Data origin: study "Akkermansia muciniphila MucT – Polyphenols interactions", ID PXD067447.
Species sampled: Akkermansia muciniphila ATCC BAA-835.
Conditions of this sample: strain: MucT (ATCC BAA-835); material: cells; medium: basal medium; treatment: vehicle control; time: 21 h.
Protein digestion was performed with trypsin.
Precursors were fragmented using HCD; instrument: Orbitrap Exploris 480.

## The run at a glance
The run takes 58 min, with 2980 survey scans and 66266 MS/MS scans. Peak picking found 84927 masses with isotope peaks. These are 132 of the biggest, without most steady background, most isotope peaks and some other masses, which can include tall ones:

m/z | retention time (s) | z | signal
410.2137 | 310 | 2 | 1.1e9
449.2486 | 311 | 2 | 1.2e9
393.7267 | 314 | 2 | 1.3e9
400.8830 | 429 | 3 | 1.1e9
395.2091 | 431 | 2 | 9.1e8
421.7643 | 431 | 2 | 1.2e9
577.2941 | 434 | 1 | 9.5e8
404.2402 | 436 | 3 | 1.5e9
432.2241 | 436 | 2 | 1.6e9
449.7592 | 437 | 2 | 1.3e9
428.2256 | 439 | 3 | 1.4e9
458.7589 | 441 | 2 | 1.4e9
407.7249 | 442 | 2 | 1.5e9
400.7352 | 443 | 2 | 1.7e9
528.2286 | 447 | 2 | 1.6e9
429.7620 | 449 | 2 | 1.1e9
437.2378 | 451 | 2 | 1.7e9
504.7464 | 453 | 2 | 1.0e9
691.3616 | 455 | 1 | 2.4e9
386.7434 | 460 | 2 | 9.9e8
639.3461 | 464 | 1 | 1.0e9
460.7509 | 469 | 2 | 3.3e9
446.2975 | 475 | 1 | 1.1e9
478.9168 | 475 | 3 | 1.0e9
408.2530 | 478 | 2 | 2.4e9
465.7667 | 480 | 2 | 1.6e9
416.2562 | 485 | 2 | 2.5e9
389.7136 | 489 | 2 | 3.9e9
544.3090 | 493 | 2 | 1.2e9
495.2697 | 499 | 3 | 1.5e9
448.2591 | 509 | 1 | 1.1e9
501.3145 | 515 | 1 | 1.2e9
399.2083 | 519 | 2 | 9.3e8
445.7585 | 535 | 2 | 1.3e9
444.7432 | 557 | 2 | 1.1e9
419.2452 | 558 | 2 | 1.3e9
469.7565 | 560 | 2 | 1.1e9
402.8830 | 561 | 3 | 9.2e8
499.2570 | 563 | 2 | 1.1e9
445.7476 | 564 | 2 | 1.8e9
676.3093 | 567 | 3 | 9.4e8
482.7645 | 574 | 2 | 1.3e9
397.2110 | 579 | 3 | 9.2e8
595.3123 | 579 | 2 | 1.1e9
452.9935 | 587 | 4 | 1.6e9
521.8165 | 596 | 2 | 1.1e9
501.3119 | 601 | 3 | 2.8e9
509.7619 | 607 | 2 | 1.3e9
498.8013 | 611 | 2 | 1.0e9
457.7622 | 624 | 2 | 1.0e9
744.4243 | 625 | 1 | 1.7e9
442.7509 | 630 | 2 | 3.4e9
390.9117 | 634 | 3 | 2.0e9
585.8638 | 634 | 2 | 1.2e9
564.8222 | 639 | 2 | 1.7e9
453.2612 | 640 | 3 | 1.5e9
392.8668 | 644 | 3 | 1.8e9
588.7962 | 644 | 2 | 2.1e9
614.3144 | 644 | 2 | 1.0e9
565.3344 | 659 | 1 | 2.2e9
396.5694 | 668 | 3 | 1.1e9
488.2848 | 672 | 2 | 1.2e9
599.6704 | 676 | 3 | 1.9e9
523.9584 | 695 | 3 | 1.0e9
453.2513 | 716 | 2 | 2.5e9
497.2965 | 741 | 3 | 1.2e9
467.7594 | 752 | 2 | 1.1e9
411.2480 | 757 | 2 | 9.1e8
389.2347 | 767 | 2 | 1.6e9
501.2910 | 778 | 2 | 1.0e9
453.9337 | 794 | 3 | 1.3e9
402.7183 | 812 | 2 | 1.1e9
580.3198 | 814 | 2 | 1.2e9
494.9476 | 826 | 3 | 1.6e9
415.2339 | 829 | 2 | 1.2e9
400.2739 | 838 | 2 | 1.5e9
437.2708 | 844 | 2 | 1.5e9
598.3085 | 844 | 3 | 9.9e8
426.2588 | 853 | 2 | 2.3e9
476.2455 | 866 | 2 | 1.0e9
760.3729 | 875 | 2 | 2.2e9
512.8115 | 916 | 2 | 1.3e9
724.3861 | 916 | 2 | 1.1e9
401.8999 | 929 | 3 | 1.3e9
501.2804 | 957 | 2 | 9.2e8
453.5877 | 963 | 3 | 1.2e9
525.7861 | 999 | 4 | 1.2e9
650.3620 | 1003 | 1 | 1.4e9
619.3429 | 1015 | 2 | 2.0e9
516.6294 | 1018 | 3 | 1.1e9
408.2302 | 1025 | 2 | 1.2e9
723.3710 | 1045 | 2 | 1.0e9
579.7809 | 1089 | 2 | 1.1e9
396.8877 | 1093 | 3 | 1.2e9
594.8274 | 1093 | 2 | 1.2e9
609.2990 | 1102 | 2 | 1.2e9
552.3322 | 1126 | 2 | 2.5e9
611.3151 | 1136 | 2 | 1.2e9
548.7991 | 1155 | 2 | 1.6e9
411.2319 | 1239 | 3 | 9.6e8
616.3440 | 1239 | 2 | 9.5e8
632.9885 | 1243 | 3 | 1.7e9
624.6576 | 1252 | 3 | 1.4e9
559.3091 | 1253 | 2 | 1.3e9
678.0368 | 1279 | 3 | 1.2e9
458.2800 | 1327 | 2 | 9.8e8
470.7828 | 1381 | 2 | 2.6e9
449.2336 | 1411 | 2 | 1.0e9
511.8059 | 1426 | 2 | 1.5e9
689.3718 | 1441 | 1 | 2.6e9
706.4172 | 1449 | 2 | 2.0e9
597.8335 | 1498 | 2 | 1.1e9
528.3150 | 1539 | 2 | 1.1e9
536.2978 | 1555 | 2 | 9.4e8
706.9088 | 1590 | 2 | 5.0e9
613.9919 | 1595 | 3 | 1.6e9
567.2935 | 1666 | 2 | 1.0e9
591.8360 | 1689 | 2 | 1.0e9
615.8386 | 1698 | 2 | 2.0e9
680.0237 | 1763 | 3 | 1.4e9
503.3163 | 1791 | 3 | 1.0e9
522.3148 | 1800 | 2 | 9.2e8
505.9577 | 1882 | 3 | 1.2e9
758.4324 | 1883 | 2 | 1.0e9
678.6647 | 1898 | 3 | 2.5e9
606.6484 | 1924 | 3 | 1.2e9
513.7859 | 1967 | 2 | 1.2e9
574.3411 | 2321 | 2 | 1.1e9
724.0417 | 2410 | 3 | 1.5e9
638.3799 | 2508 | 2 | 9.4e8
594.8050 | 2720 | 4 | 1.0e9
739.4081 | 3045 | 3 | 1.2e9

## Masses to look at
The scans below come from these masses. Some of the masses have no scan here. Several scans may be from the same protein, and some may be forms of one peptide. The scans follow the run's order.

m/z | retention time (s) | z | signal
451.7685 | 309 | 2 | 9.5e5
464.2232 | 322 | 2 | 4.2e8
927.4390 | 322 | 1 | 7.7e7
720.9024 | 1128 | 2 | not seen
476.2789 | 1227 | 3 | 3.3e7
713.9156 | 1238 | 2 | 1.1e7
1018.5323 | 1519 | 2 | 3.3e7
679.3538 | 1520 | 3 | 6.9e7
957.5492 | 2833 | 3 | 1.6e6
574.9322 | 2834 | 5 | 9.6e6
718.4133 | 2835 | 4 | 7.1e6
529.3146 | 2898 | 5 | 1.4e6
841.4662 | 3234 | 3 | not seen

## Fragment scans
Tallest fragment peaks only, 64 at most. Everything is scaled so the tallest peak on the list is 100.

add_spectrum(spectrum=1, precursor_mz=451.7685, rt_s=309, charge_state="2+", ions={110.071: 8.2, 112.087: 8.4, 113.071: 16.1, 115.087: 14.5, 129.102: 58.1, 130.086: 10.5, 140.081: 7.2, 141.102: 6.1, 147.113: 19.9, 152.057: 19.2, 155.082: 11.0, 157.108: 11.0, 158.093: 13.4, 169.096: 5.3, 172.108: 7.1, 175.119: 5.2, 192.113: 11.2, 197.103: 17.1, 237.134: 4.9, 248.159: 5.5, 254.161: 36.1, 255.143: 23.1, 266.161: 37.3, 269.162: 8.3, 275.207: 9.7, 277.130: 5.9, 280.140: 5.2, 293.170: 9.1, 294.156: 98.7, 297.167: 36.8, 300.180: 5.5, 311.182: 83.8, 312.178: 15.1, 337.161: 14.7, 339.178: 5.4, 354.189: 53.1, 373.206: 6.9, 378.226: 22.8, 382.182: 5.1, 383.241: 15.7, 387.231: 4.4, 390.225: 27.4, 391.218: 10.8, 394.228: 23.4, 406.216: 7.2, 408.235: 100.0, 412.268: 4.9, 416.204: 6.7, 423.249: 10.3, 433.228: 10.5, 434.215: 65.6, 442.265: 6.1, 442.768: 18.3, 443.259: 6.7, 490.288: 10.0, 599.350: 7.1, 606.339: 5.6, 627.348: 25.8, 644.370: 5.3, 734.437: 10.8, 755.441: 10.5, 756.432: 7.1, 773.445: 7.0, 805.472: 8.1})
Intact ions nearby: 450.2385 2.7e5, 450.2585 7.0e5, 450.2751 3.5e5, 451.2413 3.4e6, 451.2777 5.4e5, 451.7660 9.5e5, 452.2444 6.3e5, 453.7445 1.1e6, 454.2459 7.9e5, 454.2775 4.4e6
Labelled peaks: -
Peptide call: none found

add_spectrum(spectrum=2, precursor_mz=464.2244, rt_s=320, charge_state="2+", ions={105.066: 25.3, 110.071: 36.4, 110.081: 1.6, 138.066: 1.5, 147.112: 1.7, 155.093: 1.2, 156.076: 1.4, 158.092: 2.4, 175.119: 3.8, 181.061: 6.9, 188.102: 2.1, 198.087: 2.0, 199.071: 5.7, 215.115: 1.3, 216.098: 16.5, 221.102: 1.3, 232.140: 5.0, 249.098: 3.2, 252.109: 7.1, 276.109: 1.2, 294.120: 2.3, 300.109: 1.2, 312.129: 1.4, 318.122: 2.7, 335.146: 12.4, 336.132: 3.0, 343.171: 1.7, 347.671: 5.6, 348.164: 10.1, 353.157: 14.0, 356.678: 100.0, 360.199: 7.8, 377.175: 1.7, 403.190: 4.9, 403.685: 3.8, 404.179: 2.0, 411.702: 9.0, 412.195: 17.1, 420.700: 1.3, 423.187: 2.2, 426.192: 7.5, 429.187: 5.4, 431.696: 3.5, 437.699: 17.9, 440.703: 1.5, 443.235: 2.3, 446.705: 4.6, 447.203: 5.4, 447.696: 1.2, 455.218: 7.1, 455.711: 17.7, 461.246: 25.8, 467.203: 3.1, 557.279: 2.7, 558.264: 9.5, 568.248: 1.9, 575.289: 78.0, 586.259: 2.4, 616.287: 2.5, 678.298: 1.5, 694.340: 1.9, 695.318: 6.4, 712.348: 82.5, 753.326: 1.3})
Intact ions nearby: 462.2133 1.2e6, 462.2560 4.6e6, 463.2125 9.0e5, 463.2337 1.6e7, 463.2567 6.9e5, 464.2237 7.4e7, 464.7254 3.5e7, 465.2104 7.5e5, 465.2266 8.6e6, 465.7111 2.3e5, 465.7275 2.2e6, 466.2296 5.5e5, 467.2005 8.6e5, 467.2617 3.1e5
Labelled peaks:
y6++	356.678
y6	712.348
y5	575.289
H immonium	110.071
y4	461.246
precursor-NH3++	455.711
y7-NH3++	412.195
b2	216.098
b3	353.157
b3-H2O	335.146
y6-NH3++	348.164
y5-NH3	558.264
y7-H2O++	411.702
y3	360.199
HN internal	252.109
precursor-H2O++	455.218
y6-NH3	695.318
b2-NH3	199.071
y6-H2O++	347.671
y2	232.140
y1	175.119
b4	467.203
b3-NH3	336.132
y5-H2O	557.279
y1-NH3	158.092
y4-H2O	443.235
a2	188.102
b2-H2O	198.087
y6-H2O	694.340
b5	568.248
y3-NH3	343.171
b6-H2O	678.298
b7	753.326
y2-NH3	215.115
Peptide call: SQHNTQGR
Match probability: 99%
From: RNP-1 like RNA-binding protein (Amuc_0967, B2UQR4)

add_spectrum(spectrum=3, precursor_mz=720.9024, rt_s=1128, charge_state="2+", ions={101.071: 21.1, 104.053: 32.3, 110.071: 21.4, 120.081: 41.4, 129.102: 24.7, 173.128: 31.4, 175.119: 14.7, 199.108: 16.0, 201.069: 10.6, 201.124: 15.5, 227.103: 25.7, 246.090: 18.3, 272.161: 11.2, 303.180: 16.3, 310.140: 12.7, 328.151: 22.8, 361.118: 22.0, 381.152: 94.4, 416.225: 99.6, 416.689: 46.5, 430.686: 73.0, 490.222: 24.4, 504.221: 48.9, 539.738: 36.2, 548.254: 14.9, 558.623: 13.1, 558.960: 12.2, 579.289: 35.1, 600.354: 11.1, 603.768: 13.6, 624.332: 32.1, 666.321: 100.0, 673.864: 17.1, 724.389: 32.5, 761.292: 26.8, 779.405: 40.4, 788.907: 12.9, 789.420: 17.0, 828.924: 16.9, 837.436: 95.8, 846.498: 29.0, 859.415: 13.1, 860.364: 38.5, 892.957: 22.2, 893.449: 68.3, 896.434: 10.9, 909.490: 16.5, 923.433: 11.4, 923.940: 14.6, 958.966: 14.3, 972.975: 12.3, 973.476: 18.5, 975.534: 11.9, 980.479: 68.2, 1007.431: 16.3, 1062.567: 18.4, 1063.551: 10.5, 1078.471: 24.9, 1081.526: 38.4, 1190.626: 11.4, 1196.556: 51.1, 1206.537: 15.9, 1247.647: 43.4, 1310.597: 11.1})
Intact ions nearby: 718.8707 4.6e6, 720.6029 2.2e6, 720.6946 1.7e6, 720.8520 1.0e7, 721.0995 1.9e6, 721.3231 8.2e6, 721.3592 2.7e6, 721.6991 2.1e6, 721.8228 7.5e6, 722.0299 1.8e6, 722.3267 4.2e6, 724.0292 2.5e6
Labelled peaks:
F immonium	120.081
H immonium	110.071
y8	909.490
y1	175.119
b3	272.161
y5	600.354
Peptide call: AISFLATHPEAKR
Match probability: 90%
From: PDZ/DHR/GLGF domain protein (Amuc_0461, B2UNI7)
Likely interfering peptide: MNDTSNLSYPGSR (2+, m/z 721.32): b2 246.090, b3 361.118, y4 416.225, y5 579.289, y6 666.321, y7 779.405, y8 893.449, y9 980.479, y10 1081.526, y11 1196.556, y12 1310.597

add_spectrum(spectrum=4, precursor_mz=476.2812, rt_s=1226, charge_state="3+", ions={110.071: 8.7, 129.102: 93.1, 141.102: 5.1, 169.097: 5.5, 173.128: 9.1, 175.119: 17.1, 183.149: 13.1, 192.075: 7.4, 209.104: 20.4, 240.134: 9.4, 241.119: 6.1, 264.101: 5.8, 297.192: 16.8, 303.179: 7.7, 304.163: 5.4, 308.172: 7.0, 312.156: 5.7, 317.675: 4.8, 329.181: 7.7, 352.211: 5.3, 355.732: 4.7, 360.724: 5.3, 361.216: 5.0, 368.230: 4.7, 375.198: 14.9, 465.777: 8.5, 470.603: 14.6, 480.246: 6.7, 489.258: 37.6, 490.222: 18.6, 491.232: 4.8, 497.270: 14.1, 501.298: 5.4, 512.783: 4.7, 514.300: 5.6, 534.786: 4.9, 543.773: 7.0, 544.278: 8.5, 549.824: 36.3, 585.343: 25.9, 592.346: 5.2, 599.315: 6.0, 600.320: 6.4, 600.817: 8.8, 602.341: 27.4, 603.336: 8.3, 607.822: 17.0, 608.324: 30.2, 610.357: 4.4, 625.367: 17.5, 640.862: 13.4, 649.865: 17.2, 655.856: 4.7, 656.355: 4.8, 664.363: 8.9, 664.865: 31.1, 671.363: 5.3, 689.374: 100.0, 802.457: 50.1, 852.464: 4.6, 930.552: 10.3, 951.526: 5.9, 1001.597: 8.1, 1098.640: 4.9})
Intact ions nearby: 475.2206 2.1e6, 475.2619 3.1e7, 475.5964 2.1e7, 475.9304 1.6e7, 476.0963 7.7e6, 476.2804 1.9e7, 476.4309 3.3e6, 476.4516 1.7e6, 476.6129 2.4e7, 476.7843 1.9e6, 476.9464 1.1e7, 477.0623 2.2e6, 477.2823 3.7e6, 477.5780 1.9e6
Labelled peaks:
y5	689.374
y6	802.457
y3	489.258
y9++	549.824
y4	602.341
y10++	585.343
b6	625.367
y11++	649.865
y1	175.119
PAK internal	297.192
precursor-NH3+++	470.603
b5	497.270
y11-H2O++	640.862
y7	930.552
b2-H2O	240.134
y7++	465.777
y8	1001.597
b3	329.181
y2	303.179
b5-NH3	480.246
b2-NH3	241.119
b3-NH3	312.156
AP internal	169.097
y8++	501.298
b7-H2O++	360.724
y5-H2O	671.363
AP-CO internal	141.102
b7-NH3++	361.216
y9	1098.640
APAK internal	368.230
Peptide call: KEAPAKLSLWQR
Match probability: 90%
From: RNP-1 like RNA-binding protein (Amuc_0967, B2UQR4)

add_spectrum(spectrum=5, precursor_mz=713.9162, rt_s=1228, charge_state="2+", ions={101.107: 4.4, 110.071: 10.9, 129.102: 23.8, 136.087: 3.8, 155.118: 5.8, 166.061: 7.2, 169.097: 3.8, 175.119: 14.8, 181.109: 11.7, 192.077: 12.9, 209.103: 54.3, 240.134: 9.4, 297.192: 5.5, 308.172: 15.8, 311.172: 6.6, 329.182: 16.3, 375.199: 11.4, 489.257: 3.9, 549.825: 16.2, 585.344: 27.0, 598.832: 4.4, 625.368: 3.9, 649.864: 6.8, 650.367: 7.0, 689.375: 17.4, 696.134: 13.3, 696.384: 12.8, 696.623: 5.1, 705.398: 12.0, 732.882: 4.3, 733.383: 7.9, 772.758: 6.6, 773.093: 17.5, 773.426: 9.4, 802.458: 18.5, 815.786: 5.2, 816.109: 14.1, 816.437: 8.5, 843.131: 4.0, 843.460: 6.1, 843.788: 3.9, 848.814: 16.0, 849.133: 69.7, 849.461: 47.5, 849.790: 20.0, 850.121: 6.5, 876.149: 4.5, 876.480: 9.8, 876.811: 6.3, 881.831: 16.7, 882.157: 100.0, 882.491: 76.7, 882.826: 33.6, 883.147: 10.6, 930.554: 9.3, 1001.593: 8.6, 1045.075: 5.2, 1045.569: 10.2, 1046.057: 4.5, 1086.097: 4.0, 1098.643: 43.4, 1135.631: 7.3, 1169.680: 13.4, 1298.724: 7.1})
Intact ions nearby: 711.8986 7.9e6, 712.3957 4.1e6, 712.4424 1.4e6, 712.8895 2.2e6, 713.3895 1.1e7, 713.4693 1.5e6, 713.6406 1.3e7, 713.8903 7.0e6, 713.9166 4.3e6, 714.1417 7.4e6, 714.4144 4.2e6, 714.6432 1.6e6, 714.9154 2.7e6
The same neutral mass as scan 4, in a different charge state and at about the same time. The peaks in common include scan 4's y5, y6, y7, y8, y9, y9++, y10++ and y11++.
Labelled peaks:
y9	1098.643
y10++	585.344
y6	802.458
y5	689.375
b3	329.182
y9++	549.825
y1	175.119
y10	1169.680
precursor-NH3++	705.398
b2-H2O	240.134
y7	930.554
y8	1001.593
y11	1298.724
y11++ 13C	650.367
y11++	649.864
b3-H2O	311.172
PAK internal	297.192
a1	101.107
b6	625.368
y3	489.257
Peptide call: KEAPAKLSLWQR
Match probability: 99%
From: RNP-1 like RNA-binding protein (Amuc_0967, B2UQR4)

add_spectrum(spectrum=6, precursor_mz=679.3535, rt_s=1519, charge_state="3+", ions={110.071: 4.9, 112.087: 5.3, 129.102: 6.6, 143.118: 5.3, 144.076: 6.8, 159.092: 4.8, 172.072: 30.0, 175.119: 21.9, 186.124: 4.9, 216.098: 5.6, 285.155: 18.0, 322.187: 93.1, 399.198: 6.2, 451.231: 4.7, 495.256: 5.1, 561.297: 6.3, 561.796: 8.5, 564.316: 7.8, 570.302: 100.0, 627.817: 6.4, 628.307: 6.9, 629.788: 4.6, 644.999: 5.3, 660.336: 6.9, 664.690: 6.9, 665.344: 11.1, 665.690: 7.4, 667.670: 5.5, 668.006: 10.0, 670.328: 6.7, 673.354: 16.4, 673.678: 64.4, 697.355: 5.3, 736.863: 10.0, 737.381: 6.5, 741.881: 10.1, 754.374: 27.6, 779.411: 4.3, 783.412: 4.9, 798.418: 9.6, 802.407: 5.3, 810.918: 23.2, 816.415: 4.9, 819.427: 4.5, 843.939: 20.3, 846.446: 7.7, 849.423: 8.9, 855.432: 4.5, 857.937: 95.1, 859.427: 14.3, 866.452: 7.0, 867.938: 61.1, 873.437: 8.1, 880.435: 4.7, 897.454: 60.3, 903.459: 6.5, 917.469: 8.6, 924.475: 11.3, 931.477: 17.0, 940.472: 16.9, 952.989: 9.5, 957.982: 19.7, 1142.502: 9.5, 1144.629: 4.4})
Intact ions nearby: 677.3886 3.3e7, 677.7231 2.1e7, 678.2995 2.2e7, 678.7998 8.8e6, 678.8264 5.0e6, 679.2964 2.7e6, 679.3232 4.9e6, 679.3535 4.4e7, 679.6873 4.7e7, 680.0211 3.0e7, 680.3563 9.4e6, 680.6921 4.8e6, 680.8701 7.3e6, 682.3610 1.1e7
Labelled peaks:
y8++	570.302
b14++	857.937
y2	322.187
precursor-NH3+++	673.678
y13-NH3++	867.938
b8	897.454
b2	172.072
y11-NH3++	754.374
y12-NH3++	810.918
y1	175.119
b3	285.155
b15++	931.477
precursor-H2O+++	673.354
y14-NH3++	924.475
b12++	736.863
y15-NH3++	952.989
b14-NH3++	849.423
y8-NH3++	561.796
y4	564.316
y6-NH3	866.452
a2	144.076
y9++	627.817
y8-H2O++	561.297
b4	399.198
R-NH3 immonium	112.087
y10-NH3++	697.355
b5-NH3	495.256
y3	451.231
b8-NH3	880.435
y12++	819.427
Peptide call: NGLNINRDQQYRIEFR
Match probability: 99%
From: Uncharacterized protein (Amuc_0964, B2UQR1)

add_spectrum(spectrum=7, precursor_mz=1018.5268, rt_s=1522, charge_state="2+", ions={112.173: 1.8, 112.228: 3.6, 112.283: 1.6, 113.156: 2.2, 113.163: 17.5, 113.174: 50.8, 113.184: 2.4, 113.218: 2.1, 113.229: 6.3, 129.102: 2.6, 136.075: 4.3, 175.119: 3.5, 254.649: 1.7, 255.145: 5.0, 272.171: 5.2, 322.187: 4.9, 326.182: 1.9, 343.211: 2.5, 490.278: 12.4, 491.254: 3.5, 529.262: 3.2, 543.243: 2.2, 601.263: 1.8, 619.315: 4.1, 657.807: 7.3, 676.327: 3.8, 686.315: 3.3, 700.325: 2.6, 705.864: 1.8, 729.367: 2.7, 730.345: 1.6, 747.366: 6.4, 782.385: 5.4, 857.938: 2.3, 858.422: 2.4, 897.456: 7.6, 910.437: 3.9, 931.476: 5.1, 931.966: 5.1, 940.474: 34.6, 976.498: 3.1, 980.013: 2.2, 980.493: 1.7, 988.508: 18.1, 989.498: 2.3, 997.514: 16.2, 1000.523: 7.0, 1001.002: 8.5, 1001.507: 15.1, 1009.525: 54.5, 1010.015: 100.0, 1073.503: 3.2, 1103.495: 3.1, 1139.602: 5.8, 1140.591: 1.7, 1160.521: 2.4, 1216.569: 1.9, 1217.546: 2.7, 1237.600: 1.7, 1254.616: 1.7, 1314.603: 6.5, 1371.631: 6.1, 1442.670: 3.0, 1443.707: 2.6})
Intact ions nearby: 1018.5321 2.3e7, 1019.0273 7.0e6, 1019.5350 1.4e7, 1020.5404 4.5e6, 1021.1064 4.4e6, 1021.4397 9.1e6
Same neutral mass as scan 6, in a different charge state and at about the same time. Recurring here: that scan's b8, b14++, b15++, y1 and y2.
Labelled peaks:
precursor-NH3++	1010.015
precursor-H2O++	1009.525
b8	897.456
y8	1139.602
b15++	931.476
y2	322.187
Y immonium	136.075
y1	175.119
b14++	857.938
y10++	705.864
y9-NH3	1237.600
y9	1254.616
Peptide call: NGLNINRDQQYRIEFR
Match probability: 90%
From: Uncharacterized protein (Amuc_0964, B2UQR1)

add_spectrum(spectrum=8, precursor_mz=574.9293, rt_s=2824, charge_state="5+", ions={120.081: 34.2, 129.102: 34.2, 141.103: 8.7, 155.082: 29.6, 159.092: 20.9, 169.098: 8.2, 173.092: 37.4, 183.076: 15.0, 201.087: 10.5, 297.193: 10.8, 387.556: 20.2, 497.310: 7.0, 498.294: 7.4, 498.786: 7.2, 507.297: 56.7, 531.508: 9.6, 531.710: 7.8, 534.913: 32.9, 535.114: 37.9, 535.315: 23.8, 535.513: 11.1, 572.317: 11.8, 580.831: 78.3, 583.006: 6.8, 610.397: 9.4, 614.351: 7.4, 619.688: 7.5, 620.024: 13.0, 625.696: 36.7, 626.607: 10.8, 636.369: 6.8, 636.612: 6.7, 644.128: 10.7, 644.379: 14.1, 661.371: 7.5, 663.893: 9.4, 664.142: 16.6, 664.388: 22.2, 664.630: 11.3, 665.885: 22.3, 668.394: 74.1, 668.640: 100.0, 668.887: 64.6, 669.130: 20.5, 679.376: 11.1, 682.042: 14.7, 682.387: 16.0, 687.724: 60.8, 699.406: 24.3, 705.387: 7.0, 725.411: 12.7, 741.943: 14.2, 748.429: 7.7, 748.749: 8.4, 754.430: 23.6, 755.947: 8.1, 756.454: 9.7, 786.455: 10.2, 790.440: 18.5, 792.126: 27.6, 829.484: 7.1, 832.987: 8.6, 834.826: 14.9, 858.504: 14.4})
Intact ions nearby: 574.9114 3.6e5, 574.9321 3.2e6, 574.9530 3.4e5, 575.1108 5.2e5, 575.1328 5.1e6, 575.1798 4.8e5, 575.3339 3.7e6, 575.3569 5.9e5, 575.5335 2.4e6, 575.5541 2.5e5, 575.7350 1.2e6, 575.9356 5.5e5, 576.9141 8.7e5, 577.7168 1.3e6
Labelled peaks:
y10++	580.831
y17+++	687.724
y9++	507.297
y23^5 13C	535.114
a2	173.092
y16+++	625.696
F immonium	120.081
y1-H2O	129.102
y23^5	534.913
y20+++	792.126
y23^5 13C2	535.315
y19+++	754.430
y12++	665.885
W immonium	159.092
y10+++	387.556
b14-H2O++	790.440
b2-H2O	183.076
y21+++	834.826
y22+++	858.504
b16+++	620.024
y18+++	725.411
y5-H2O	572.317
b7-H2O	679.376
y23^5 13C3	535.513
PAK internal	297.193
b2	201.087
PAKLSL internal	610.397
AP-CO internal	141.103
AP internal	169.098
y9-H2O++	498.294
b9++	498.786
PAKLS internal	497.310
b12-H2O++	705.387
y15+++	583.006
Peptide call: EAPAKLSLWQRFLGLFGIRPSKNNK
Match probability: 99%
From: RNP-1 like RNA-binding protein (Amuc_0967, B2UQR4)

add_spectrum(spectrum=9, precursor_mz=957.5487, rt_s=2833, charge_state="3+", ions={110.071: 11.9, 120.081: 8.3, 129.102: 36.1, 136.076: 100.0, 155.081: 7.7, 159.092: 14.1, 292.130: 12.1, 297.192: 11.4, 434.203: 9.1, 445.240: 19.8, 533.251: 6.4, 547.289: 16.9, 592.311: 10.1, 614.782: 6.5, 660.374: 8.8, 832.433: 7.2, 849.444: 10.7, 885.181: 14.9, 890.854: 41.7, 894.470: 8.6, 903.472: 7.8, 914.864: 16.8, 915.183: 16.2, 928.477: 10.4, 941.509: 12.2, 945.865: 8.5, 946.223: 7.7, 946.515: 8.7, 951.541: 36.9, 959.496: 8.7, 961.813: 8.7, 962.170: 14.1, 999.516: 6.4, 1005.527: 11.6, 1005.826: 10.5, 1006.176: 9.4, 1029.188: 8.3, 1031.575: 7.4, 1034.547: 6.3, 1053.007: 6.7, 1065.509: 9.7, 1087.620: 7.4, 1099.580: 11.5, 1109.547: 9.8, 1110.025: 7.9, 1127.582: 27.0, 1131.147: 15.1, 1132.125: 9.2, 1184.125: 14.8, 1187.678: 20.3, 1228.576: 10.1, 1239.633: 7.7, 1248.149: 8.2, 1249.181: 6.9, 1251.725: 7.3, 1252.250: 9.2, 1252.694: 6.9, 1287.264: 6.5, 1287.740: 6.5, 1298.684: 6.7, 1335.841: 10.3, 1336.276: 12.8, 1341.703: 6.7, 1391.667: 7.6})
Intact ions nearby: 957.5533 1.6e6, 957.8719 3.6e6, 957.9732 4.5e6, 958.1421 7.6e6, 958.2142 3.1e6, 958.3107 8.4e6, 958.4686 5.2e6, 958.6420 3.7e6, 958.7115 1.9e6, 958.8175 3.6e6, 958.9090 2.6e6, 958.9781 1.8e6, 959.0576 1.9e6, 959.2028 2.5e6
Labelled peaks:
y23+++	890.854
precursor-H2O+++	951.541
y1-H2O	129.102
y20++	1187.678
W immonium	159.092
F immonium	120.081
y18++	1087.620
y21++	1251.725
Peptide call: EAPAKLSLWQRFLGLFGIRPSKNNK
Match probability: 60%
Close rivals: something unlisted, probability 40%
From: RNP-1 like RNA-binding protein (Amuc_0967, B2UQR4), if the peptide is right

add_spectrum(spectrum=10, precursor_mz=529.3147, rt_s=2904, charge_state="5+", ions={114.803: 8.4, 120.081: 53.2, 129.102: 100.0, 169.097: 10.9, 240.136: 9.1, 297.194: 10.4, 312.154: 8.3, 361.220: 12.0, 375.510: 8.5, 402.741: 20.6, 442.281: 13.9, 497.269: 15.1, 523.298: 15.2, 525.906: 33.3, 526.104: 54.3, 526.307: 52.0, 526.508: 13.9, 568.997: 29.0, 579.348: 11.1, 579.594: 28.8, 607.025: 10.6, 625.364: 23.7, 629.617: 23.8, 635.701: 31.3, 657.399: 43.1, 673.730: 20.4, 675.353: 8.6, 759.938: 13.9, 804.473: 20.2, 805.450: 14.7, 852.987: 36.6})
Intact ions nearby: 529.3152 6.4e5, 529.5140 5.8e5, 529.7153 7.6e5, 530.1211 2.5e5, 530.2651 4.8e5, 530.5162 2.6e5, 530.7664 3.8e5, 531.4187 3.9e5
Labelled peaks:
y1-H2O	129.102
precursor-NH3^5 13C	526.104
F immonium	120.081
precursor-NH3^5 13C2	526.307
y6	657.399
y14++	852.987
precursor-NH3^5	525.906
y16+++	635.701
y14+++	568.997
b6	625.364
y7++	402.741
y7	804.473
b5	497.269
y13++	759.938
precursor-NH3^5 13C3	526.508
b7-NH3++	361.220
AP internal	169.097
b2-H2O	240.136
b3-NH3	312.154
Peptide call: KEAPAKLSLWQRFLGLFGIRPSK
Match probability: 90%
From: RNP-1 like RNA-binding protein (Amuc_0967, B2UQR4)

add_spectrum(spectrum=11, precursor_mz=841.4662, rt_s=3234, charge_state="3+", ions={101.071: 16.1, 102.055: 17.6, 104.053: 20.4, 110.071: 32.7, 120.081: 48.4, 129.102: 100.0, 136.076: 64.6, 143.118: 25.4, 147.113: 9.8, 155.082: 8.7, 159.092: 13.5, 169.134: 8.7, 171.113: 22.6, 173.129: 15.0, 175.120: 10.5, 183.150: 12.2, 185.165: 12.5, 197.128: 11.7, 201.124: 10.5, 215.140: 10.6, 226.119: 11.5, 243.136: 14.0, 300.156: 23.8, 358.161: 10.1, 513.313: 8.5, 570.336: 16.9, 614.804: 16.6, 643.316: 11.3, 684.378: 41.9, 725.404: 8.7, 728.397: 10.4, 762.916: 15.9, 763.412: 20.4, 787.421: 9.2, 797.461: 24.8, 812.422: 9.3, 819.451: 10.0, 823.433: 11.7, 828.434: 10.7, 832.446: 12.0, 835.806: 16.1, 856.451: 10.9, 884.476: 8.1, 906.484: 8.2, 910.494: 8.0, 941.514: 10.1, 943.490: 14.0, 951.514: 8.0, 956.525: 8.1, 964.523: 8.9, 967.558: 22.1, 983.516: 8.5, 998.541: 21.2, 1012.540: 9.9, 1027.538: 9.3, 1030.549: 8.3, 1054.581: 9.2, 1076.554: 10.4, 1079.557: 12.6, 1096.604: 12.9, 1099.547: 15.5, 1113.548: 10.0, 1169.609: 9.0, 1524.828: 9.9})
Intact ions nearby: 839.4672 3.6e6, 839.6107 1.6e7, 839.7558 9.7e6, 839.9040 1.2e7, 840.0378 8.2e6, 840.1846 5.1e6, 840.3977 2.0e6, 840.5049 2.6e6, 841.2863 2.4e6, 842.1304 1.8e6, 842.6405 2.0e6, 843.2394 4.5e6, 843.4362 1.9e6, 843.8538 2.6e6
Labelled peaks:
y7	684.378
a2	143.118
y8	797.461
IEG internal	300.156
b2	171.113
y10	967.558
E immonium	102.055
y6	570.336
b11-H2O	1099.547
y11	1096.604
y17-NH3++	832.446
y1	175.120
b7	728.397
y5	513.313
Peptide call: LGCLLDINSSTPVIEGLINGGPLAR
Match probability: 90%
From: PDZ/DHR/GLGF domain protein (Amuc_0461, B2UNI7)

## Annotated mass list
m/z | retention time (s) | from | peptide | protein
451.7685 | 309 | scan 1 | unknown | -
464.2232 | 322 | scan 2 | SQHNTQGR | RNP-1 like RNA-binding protein (B2UQR4)
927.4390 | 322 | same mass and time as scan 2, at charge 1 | SQHNTQGR | RNP-1 like RNA-binding protein (B2UQR4)
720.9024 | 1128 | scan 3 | AISFLATHPEAKR | PDZ/DHR/GLGF domain protein (B2UNI7)
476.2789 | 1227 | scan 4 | KEAPAKLSLWQR | RNP-1 like RNA-binding protein (B2UQR4)
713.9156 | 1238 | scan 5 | KEAPAKLSLWQR | RNP-1 like RNA-binding protein (B2UQR4)
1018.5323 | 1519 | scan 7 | NGLNINRDQQYRIEFR | Uncharacterized protein (B2UQR1)
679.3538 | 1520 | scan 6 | NGLNINRDQQYRIEFR | Uncharacterized protein (B2UQR1)
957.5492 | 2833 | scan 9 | EAPAKLSLWQRFLGLFGIRPSKNNK (uncertain) | RNP-1 like RNA-binding protein (B2UQR4), if the peptide is right
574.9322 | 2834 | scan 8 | EAPAKLSLWQRFLGLFGIRPSKNNK | RNP-1 like RNA-binding protein (B2UQR4)
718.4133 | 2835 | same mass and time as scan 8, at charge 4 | EAPAKLSLWQRFLGLFGIRPSKNNK | RNP-1 like RNA-binding protein (B2UQR4)
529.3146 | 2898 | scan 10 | KEAPAKLSLWQRFLGLFGIRPSK | RNP-1 like RNA-binding protein (B2UQR4)
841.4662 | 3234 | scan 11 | LGCLLDINSSTPVIEGLINGGPLAR | PDZ/DHR/GLGF domain protein (B2UNI7)

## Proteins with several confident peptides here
- Scans 2, 4, 5, 8 and 10: 4 peptides of RNP-1 like RNA-binding protein (Amuc_0967, B2UQR4). These scans cover residues 2-9 and 41-66 of its 221 residues. Scan 9 may belong here too.
- Scans 3 and 11: 2 peptides of PDZ/DHR/GLGF domain protein (Amuc_0461, B2UNI7). These scans cover residues 193-205 and 208-232 of its 291 residues.